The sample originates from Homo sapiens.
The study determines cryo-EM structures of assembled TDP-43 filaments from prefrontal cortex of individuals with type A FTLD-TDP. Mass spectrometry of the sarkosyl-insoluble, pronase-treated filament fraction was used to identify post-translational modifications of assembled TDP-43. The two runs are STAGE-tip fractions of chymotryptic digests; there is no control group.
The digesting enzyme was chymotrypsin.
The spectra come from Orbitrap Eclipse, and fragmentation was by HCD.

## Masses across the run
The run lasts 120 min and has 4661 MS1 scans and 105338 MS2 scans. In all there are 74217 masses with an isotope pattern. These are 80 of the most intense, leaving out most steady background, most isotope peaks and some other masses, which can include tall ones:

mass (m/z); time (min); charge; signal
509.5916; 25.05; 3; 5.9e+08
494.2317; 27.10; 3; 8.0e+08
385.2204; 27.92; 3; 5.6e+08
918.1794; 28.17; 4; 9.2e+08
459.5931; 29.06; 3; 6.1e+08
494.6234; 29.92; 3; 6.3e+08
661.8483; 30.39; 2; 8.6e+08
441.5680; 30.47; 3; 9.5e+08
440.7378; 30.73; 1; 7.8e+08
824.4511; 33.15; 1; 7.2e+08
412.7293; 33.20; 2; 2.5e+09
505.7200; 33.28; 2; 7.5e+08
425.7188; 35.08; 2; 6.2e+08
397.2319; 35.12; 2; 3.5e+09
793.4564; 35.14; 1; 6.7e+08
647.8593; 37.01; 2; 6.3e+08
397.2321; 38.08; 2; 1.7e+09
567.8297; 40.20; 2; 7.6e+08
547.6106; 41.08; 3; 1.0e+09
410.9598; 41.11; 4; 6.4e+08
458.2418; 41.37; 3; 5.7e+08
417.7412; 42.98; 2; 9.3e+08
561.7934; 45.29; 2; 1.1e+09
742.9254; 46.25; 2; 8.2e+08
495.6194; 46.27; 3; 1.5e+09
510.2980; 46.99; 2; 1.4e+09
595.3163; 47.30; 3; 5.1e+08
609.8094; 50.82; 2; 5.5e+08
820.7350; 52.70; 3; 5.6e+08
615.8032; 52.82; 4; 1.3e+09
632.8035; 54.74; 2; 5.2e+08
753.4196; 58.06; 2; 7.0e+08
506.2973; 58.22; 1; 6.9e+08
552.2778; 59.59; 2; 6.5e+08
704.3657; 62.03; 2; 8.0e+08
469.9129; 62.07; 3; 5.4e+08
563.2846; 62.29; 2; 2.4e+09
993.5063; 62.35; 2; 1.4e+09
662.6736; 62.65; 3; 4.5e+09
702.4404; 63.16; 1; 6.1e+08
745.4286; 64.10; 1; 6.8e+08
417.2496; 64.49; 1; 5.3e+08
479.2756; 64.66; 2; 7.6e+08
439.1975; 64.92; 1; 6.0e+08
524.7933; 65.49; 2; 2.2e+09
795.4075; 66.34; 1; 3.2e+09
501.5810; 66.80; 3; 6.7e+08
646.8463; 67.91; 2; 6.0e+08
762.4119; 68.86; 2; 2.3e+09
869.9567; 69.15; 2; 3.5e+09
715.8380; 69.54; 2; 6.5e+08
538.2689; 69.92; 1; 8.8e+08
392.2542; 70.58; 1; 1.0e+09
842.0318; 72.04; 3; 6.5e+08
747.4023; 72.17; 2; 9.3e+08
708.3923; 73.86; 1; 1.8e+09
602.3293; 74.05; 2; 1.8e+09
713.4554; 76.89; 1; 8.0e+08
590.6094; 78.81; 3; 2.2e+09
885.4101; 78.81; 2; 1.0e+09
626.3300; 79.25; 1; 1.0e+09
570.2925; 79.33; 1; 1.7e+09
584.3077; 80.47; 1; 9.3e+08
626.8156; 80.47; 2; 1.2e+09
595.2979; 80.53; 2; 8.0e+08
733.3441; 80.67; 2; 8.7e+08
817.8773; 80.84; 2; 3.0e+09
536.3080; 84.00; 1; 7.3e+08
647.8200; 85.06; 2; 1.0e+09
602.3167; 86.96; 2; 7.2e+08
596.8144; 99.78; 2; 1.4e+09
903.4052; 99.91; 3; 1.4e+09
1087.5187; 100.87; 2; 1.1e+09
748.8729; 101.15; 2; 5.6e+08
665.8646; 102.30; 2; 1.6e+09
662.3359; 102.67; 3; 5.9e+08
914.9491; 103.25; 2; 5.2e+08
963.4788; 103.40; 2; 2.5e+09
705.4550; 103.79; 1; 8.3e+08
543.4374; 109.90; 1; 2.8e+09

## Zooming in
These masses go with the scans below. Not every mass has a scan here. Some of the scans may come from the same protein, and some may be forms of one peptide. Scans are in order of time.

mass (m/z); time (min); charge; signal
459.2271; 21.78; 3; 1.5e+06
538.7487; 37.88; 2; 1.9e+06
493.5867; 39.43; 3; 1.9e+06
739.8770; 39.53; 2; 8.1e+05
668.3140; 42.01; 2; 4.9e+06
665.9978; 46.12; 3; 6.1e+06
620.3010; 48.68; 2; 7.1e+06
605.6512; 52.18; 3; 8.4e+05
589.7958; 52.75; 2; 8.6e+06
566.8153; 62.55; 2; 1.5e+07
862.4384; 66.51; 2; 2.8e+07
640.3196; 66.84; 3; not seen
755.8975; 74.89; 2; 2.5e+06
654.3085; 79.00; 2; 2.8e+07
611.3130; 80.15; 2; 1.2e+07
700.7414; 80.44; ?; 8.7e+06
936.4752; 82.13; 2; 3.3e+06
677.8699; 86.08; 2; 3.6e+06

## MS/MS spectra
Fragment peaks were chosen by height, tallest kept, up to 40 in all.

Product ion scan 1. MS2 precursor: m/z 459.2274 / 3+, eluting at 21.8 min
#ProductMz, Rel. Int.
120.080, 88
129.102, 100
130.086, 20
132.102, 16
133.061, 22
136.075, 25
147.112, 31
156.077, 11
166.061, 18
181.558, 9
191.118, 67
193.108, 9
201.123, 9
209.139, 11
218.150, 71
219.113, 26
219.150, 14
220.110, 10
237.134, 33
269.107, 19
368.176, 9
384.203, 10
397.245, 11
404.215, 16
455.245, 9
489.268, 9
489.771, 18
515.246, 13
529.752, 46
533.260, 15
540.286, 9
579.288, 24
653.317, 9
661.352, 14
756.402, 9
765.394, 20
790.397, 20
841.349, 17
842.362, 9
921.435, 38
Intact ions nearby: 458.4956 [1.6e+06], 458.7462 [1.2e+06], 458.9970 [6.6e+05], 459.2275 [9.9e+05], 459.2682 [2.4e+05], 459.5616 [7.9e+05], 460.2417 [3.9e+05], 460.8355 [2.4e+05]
Proposed peptides:
  AFVHMEKEADAK - confident, 99%
Source protein: RNA-binding protein 14 (RBM14, Q96PK6)
Annotated peaks: 147.11 -> y1, 218.15 -> y2, 404.22 -> y4, 533.26 -> y5, 661.35 -> y6, 790.40 -> y7, 921.44 -> y8, 529.75 -> y9++, 579.29 -> y10++, 219.11 -> b2, 455.25 -> b4, 129.10 -> y1-H2O, 130.09 -> y1-NH3, 201.12 -> y2-NH3, 515.25 -> y5-H2O, 191.12 -> a2, 209.14 -> int VH-CO, 237.13 -> int VH, 269.11 -> int HM, 368.18 -> int VHM, 384.20 -> int FVH, 120.08 -> imm F, 219.15 -> y2 iso1

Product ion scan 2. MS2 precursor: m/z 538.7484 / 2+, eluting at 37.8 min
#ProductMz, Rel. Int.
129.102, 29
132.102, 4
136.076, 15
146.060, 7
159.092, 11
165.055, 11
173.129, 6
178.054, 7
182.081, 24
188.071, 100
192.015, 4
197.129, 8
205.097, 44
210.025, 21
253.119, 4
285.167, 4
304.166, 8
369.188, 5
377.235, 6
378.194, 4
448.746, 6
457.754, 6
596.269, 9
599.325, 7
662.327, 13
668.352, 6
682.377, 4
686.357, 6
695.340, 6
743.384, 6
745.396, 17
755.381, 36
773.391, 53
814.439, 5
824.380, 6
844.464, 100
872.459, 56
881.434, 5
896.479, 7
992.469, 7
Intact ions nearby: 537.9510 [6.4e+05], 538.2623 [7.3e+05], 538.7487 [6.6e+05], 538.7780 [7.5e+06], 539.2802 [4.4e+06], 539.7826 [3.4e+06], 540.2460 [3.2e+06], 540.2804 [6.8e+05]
Proposed peptides:
  SIEHEVEAY - probable, 90%
Source protein: Dynamin-3 (DNM3, Q9UQ16)
Annotated peaks: 182.08 -> y1, 253.12 -> y2, 596.27 -> b5, 695.34 -> b6, 824.38 -> b7, 173.13 -> a2, 136.08 -> imm Y

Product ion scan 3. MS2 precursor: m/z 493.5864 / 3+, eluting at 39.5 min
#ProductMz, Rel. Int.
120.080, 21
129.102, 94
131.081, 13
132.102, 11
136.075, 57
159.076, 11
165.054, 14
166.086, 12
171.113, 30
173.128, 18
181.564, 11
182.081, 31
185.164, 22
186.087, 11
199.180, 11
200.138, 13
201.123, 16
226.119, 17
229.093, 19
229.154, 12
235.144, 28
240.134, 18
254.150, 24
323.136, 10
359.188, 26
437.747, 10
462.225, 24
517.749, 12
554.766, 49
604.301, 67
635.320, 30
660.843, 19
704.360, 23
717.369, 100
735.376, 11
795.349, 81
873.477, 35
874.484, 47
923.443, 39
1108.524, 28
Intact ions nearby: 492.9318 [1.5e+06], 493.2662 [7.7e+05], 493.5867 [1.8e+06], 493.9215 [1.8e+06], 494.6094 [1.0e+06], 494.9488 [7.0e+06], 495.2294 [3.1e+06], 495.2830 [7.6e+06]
Proposed peptides:
  ASLVGQKC(+57.02)SERML - confident, 99%
Source protein: Arginyl-tRNA--protein transferase 1 (ATE1, O95260)
Annotated peaks: 132.10 -> y1, 635.32 -> y5, 795.35 -> y6, 923.44 -> y7, 462.23 -> y7++, 1108.52 -> y9, 554.77 -> y9++, 604.30 -> y10++, 660.84 -> y11++, 704.36 -> y12++, 159.08 -> b2, 254.15 -> b3-H2O, 131.08 -> a2

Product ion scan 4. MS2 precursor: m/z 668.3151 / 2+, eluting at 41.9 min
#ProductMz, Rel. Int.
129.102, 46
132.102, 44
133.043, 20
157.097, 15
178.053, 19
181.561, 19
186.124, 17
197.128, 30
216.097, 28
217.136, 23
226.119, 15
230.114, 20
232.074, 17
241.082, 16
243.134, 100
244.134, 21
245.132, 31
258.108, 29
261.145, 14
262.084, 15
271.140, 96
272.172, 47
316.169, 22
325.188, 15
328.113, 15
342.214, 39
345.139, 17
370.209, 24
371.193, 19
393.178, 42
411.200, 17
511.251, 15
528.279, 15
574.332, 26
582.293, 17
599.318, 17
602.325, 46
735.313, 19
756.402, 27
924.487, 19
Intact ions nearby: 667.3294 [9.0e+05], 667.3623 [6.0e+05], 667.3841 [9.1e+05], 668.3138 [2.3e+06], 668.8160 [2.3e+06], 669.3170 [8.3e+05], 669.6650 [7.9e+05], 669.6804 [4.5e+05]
Proposed peptides:
  VGNVSAAC(+57.02)TSQEL - confident, 99%
Source protein: RNA-binding protein 14 (RBM14, Q96PK6)
Annotated peaks: 132.10 -> y1, 261.15 -> y2, 157.10 -> b2, 271.14 -> b3, 370.21 -> b4, 528.28 -> b6, 599.32 -> b7, 243.13 -> y2-H2O, 371.19 -> y3-H2O, 511.25 -> b6-NH3, 582.29 -> b7-NH3, 129.10 -> a2, 342.21 -> a4, 230.11 -> int SAA, 345.14 -> int SQE, 133.04 -> imm C(cam)

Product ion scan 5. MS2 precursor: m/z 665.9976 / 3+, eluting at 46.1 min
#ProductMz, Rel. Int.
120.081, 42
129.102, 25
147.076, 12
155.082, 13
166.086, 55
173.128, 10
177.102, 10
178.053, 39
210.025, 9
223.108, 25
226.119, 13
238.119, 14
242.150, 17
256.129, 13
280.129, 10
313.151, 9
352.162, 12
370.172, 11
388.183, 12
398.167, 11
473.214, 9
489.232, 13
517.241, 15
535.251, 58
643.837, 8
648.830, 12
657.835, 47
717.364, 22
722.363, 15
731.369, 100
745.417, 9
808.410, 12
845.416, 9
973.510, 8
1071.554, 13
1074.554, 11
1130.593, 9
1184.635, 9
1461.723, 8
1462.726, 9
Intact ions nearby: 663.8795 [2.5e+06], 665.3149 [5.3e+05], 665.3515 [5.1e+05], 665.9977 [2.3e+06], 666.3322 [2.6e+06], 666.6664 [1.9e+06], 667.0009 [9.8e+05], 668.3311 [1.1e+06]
Proposed peptides:
  SGDKTKKPGAGDTAFPGTGGF - probable, 90%
Source protein: RNA-binding protein 14 (RBM14, Q96PK6)
Annotated peaks: 166.09 -> y1, 223.11 -> y2, 280.13 -> y3, 535.25 -> y6, 388.18 -> b4, 489.23 -> b5, 745.42 -> b7, 657.84 -> b14++, 1461.72 -> b15, 731.37 -> b15++, 808.41 -> b17++, 517.24 -> y6-H2O, 370.17 -> b4-H2O, 648.83 -> b14-H2O++, 722.36 -> b15-H2O++, 155.08 -> int PG, 226.12 -> int PGA, 238.12 -> int PGT-H2O, 256.13 -> int PGT, 313.15 -> int PGTG, 398.17 -> int PGAGD, 120.08 -> imm F, 1462.73 -> b15 iso1

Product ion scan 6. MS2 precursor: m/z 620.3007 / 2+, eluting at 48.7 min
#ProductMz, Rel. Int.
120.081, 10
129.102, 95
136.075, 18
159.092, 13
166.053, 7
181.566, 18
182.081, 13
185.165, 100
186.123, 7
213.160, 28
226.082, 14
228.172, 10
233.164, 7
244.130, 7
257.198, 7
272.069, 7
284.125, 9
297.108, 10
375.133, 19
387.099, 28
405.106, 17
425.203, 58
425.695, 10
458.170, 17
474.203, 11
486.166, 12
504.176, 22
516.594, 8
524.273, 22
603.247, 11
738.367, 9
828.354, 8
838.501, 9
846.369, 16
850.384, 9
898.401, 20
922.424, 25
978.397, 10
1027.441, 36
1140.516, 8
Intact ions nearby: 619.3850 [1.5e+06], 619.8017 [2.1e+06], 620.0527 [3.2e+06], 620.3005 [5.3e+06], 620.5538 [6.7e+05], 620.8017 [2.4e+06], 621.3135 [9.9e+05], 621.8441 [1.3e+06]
Proposed peptides:
  VIEC(+57.02)DVVKDY - confident, 99%
Source protein: RNA-binding protein 14 (RBM14, Q96PK6)
Annotated peaks: 182.08 -> y1, 297.11 -> y2, 425.20 -> y3, 524.27 -> y4, 738.37 -> y6, 898.40 -> y7, 1027.44 -> y8, 1140.52 -> y9, 213.16 -> b2, 185.17 -> a2, 228.17 -> int VK, 244.13 -> int KD, 375.13 -> int C(+57.02)DV, 387.10 -> int EC(+57.02)D-H2O, 405.11 -> int EC(+57.02)D, 474.20 -> int C(+57.02)DVV, 504.18 -> int EC(+57.02)DV, 136.08 -> imm Y

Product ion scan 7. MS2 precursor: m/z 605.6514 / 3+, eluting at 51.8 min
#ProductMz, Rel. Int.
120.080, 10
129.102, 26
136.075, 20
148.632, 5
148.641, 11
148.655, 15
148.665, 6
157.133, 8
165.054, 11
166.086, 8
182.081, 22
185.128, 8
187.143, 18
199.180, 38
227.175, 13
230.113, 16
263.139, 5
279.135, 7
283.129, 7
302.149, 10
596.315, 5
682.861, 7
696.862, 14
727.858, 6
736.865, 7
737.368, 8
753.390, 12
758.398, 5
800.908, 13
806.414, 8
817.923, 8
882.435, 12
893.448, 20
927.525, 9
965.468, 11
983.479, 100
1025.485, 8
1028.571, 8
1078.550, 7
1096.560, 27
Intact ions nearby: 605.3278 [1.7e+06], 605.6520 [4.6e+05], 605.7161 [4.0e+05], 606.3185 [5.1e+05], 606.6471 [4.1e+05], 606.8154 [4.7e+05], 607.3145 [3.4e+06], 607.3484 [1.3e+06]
Proposed peptides:
  TLKELEAHSAEARAAAF - probable, 90%
Source protein: Myb-binding protein 1A (MYBBP1A, Q9BQG0)
Annotated peaks: 166.09 -> y1, 806.41 -> y8, 893.45 -> y9, 736.87 -> y14++, 800.91 -> y15++, 727.86 -> y14-H2O++, 187.14 -> a2, 120.08 -> imm F, 737.37 -> y14++ iso1

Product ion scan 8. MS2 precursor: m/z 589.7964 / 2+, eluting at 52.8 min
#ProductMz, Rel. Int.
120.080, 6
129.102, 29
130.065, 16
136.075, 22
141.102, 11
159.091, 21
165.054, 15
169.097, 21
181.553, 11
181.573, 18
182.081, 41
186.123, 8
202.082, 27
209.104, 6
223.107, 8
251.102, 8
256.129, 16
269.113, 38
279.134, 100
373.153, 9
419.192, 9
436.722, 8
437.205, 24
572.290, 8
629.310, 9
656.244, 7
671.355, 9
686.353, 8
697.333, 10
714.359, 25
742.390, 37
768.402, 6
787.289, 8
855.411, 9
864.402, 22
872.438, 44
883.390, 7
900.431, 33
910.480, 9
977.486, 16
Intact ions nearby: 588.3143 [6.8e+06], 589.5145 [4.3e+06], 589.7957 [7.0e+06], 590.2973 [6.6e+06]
Proposed peptides:
  LGKEGWAPASY - probable, 90%
Source protein: SH3 and PX domain-containing protein 2A (SH3PXD2A, Q5TCZ1)
Annotated peaks: 182.08 -> y1, 269.11 -> y2, 437.21 -> y4, 671.36 -> b6, 742.39 -> b7, 910.48 -> b9, 251.10 -> y2-H2O, 419.19 -> y4-H2O, 256.13 -> int PAS, 373.15 -> int EGW, 136.08 -> imm Y, 159.09 -> imm W
Likely also present: SNIERNWPY (2+, m/z 589.78): 202.08 -> b2, 279.13 -> y2, 714.36 -> b6, 864.40 -> y6, 900.43 -> b7, 977.49 -> y7

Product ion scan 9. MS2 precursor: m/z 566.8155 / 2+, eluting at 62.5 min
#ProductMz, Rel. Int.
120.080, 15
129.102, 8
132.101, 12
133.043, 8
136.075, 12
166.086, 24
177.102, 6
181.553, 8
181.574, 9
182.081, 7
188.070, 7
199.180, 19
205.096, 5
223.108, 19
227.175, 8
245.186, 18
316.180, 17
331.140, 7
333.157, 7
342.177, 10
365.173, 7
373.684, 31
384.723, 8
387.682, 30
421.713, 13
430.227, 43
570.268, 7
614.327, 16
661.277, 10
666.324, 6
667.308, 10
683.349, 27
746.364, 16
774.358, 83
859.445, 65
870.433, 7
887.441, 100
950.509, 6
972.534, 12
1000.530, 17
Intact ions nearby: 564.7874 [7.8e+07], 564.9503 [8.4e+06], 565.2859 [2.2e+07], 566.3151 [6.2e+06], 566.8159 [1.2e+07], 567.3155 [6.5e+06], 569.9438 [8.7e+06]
Proposed peptides:
  ITRENC(+57.02)LIL with an M+1 precursor - confident, 99%
Source protein: Dynamin-3 (DNM3, Q9UQ16)
Annotated peaks: 132.10 -> y1, 245.19 -> y2, 614.33 -> b5, 774.36 -> b6, 387.68 -> b6++, 887.44 -> b7, 1000.53 -> b8, 227.18 -> y2-H2O, 746.36 -> a6, 859.45 -> a7, 972.53 -> a8, 133.04 -> imm C(cam)

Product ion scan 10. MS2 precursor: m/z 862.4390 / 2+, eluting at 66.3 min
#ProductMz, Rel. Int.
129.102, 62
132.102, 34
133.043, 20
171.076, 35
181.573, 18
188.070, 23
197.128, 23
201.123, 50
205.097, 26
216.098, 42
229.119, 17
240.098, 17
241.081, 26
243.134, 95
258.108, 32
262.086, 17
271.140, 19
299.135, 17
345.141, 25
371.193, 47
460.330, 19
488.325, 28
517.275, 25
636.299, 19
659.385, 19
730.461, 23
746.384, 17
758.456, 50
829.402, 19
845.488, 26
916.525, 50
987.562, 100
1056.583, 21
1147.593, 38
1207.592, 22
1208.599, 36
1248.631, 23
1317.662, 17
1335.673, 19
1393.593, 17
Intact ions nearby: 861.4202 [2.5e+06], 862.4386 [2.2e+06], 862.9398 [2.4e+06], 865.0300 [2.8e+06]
Against scan 4, this peptide measures about 388.25 Da heavier. Shared peaks include scan 4's y1. Moved by the same mass: scan 4's b3 to 659.39 (b6 here), b4 to 758.46 (b7 here), b6 to 916.53 (b9 here), b7 to 987.56 (b10 here).
Proposed peptides:
  KIFVGNVSAAC(+57.02)TSQEL - confident, 99%
Source protein: RNA-binding protein 14 (RBM14, Q96PK6)
Annotated peaks: 132.10 -> y1, 488.33 -> b4, 659.39 -> b6, 758.46 -> b7, 845.49 -> b8, 916.53 -> b9, 987.56 -> b10, 1147.59 -> b11, 1248.63 -> b12, 1335.67 -> b13, 243.13 -> y2-H2O, 371.19 -> y3-H2O, 1317.66 -> b13-H2O, 460.33 -> a4, 730.46 -> a7, 216.10 -> int SQ, 240.10 -> int QE-H2O, 258.11 -> int QE, 262.09 -> int C(+57.02)T, 271.14 -> int VGN, 345.14 -> int SQE, 133.04 -> imm C(cam)

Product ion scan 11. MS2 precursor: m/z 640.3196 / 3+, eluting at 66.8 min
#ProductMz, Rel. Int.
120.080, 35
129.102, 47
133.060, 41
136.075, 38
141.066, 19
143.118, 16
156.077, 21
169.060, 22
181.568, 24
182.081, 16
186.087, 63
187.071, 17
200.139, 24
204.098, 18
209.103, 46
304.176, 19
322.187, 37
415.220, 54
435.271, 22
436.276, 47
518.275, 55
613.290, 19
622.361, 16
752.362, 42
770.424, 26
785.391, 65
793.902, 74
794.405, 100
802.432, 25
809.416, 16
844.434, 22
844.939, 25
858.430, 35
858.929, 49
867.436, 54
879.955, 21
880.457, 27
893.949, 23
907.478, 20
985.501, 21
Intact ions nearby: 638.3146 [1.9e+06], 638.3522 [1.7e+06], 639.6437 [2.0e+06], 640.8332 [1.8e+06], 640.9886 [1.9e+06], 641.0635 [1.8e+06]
Proposed peptides:
  ANFPRLC(+57.02)EETERIVAN - probable, 90%
Source protein: Dynamin-3 (DNM3, Q9UQ16)
Annotated peaks: 133.06 -> y1, 204.10 -> y2, 793.90 -> y13++, 867.44 -> y14++, 186.09 -> b2, 858.43 -> b14++, 893.95 -> b15++, 187.07 -> y2-NH3, 785.39 -> y13-NH3++, 858.93 -> y14-NH3++, 169.06 -> b2-NH3, 120.08 -> imm F, 794.41 -> y13++ iso1

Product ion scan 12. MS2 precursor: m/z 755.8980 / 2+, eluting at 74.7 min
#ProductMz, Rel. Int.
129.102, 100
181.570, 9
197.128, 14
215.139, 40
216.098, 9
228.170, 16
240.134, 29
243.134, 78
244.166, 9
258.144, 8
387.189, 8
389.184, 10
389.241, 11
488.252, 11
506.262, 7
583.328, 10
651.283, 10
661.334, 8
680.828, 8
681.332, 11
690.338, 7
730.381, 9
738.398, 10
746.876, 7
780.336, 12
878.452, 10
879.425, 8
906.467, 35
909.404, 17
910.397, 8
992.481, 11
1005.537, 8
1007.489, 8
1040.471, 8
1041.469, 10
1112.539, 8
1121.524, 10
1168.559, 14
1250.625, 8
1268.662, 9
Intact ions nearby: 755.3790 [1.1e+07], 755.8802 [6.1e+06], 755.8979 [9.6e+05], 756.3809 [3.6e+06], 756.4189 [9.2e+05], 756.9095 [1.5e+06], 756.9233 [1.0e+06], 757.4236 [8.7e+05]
Proposed peptides:
  EIVKMEFN(+0.98)EKEL with an M+1 precursor - unlikely, 30%
Source protein: Dynamin-3 (DNM3, Q9UQ16), if the peptide is right
Annotated peaks: 389.24 -> y3, 1040.47 -> y8, 1168.56 -> y9, 243.13 -> b2, 730.38 -> b6, 992.48 -> b8, 1121.52 -> b9, 583.33 -> b5-H2O, 680.83 -> b11-H2O++, 215.14 -> a2, 746.88 -> p-NH3++, 387.19 -> int EKE, 389.18 -> int KME, 488.25 -> int VKME, 681.33 -> b11-H2O++ iso1, 1041.47 -> y8 iso1

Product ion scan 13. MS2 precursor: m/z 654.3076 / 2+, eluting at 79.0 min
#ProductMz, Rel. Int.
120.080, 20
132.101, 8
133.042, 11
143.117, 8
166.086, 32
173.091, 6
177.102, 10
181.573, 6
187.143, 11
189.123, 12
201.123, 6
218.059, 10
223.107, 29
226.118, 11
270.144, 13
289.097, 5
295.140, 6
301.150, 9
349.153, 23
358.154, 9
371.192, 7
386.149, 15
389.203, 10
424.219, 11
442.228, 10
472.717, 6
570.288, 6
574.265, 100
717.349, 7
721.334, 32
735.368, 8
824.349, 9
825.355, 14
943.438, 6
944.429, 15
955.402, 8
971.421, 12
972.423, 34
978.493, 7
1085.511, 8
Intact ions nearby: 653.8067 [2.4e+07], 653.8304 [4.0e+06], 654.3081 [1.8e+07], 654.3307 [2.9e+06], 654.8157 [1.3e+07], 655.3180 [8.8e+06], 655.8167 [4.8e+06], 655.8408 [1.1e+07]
Proposed peptides:
  INTNHEDFIGF with an M+1 precursor - probable, 85%
Source protein: Dynamin-3 (DNM3, Q9UQ16) (or a close relative)
Annotated peaks: 166.09 -> y1, 223.11 -> y2, 824.35 -> b7, 971.42 -> b8, 120.08 -> imm F, 825.36 -> b7 iso1, 972.42 -> b8 iso1

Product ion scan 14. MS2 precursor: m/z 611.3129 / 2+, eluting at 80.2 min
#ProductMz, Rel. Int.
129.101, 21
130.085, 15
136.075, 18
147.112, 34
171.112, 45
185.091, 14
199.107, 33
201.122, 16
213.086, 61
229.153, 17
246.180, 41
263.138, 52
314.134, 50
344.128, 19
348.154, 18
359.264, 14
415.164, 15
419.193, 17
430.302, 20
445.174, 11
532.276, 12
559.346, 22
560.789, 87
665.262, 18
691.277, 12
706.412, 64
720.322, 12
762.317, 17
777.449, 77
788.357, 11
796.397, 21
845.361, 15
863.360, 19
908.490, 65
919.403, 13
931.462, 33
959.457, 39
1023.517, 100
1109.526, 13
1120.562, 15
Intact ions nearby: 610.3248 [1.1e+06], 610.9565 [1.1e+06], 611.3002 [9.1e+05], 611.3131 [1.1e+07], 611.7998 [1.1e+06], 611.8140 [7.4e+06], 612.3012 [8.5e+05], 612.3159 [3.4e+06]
Proposed peptides:
  TPDMAFEAIVK - confident, 99%
Source protein: Dynamin-3 (DNM3, Q9UQ16) (or a close relative)
Annotated peaks: 147.11 -> y1, 246.18 -> y2, 359.26 -> y3, 430.30 -> y4, 559.35 -> y5, 706.41 -> y6, 777.45 -> y7, 908.49 -> y8, 1023.52 -> y9, 1120.56 -> y10, 560.79 -> y10++, 199.11 -> b2, 314.13 -> b3, 445.17 -> b4, 863.36 -> b8, 129.10 -> y1-H2O, 130.09 -> y1-NH3, 229.15 -> y2-NH3, 171.11 -> a2, 185.09 -> int PD-CO, 213.09 -> int PD, 344.13 -> int PDM, 348.15 -> int AFE, 415.16 -> int PDMA, 419.19 -> int AFEA, 691.28 -> int PDMAFE

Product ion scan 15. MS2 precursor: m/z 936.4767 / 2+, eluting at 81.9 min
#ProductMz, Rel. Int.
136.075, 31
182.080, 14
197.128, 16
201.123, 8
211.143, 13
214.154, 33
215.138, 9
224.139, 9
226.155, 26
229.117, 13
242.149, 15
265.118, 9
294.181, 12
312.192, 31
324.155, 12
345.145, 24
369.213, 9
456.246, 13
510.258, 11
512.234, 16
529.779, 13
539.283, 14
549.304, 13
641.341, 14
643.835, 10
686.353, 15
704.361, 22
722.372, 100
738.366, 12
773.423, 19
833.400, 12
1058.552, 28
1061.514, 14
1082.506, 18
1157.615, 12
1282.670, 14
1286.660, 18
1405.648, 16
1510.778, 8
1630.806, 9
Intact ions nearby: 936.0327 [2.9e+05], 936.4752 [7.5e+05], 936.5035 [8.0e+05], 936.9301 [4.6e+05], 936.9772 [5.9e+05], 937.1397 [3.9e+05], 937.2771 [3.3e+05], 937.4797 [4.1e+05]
Proposed peptides:
  QLPKPPEPPSVEVEYY - probable, 90%
Source protein: SH3 and PX domain-containing protein 2A (SH3PXD2A, Q5TCZ1)
Annotated peaks: 182.08 -> y1, 345.15 -> y2, 1082.51 -> y9, 1405.65 -> y12, 1630.81 -> y14, 242.15 -> b2, 224.14 -> b2-H2O, 773.42 -> b7-NH3, 1282.67 -> b12-NH3, 641.34 -> b12-H2O++, 1510.78 -> b14-NH3, 214.15 -> a2, 324.16 -> int PPE, 510.26 -> int PPSVE, 549.30 -> int PKPPE, 136.08 -> imm Y

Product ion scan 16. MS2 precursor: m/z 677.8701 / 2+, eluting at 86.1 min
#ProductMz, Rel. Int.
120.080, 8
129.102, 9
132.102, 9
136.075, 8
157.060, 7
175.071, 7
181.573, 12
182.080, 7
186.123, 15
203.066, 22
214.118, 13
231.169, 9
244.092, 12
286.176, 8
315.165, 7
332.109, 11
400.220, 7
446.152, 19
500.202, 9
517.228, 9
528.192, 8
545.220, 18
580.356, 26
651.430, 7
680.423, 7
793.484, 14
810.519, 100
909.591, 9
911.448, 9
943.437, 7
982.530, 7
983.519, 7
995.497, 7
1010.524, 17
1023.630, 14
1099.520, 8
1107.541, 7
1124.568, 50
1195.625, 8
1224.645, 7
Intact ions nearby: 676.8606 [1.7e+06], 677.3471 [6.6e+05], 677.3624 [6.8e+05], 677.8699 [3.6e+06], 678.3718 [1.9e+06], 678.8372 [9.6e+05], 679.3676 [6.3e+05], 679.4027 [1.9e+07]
Proposed peptides:
  SDENVPRLVNVL - confident, 99%
Source protein: Myb-binding protein 1A (MYBBP1A, Q9BQG0)
Annotated peaks: 132.10 -> y1, 231.17 -> y2, 810.52 -> y7, 909.59 -> y8, 1023.63 -> y9, 203.07 -> b2, 332.11 -> b3, 446.15 -> b4, 545.22 -> b5, 911.45 -> b8, 1010.52 -> b9, 1124.57 -> b10, 793.48 -> y7-NH3, 528.19 -> b5-NH3, 1107.54 -> b10-NH3, 175.07 -> a2, 517.23 -> a5, 982.53 -> a9, 186.12 -> int NV-CO, 214.12 -> int NV, 244.09 -> int EN, 580.36 -> int PRLVN

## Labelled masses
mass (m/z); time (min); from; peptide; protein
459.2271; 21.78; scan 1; AFVHMEKEADAK; RBM14
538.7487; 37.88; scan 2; SIEHEVEAY; DNM3
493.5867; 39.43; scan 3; ASLVGQKC(+57.02)SERML; ATE1
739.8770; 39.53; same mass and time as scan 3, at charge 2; ASLVGQKC(+57.02)SERML; ATE1
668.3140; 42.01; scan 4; VGNVSAAC(+57.02)TSQEL; RBM14
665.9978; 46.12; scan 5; SGDKTKKPGAGDTAFPGTGGF; RBM14
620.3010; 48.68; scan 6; VIEC(+57.02)DVVKDY; RBM14
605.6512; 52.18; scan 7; TLKELEAHSAEARAAAF; MYBBP1A
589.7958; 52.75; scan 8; LGKEGWAPASY; SH3PXD2A
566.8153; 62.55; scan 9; ITRENC(+57.02)LIL with an M+1 precursor; DNM3
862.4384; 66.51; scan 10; KIFVGNVSAAC(+57.02)TSQEL; RBM14
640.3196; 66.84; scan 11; ANFPRLC(+57.02)EETERIVAN; DNM3
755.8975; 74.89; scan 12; EIVKMEFN(+0.98)EKEL with an M+1 precursor (only a guess); DNM3, if the peptide is right
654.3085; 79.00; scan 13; INTNHEDFIGF with an M+1 precursor; DNM3 (or a close relative)
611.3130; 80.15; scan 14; TPDMAFEAIVK; DNM3 (or a close relative)
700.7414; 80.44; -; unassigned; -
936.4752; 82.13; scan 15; QLPKPPEPPSVEVEYY; SH3PXD2A
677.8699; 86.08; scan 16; SDENVPRLVNVL; MYBBP1A

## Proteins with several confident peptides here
- Scans 1, 4, 5, 6 and 10: 5 peptides of RNA-binding protein 14 (RBM14, Q96PK6). These scans cover residues 80-95, 105-126 and 161-181 of its 669 residues.
- Scans 2, 9, 11, 13 and 14: 5 peptides of Dynamin-3 (DNM3, Q9UQ16). These scans cover residues 164-172, 306-314, 404-414, 447-462 and 486-496 of its 869 residues. 2 of the peptides could also come from a close relative. Scan 12 may belong here too.
- Scans 7 and 16: 2 peptides of Myb-binding protein 1A (MYBBP1A, Q9BQG0). These scans cover residues 240-251 and 579-595 of its 1328 residues.
- Scans 8 and 15: 2 peptides of SH3 and PX domain-containing protein 2A (SH3PXD2A, Q5TCZ1). These scans cover residues 309-319 and 439-454 of its 1133 residues.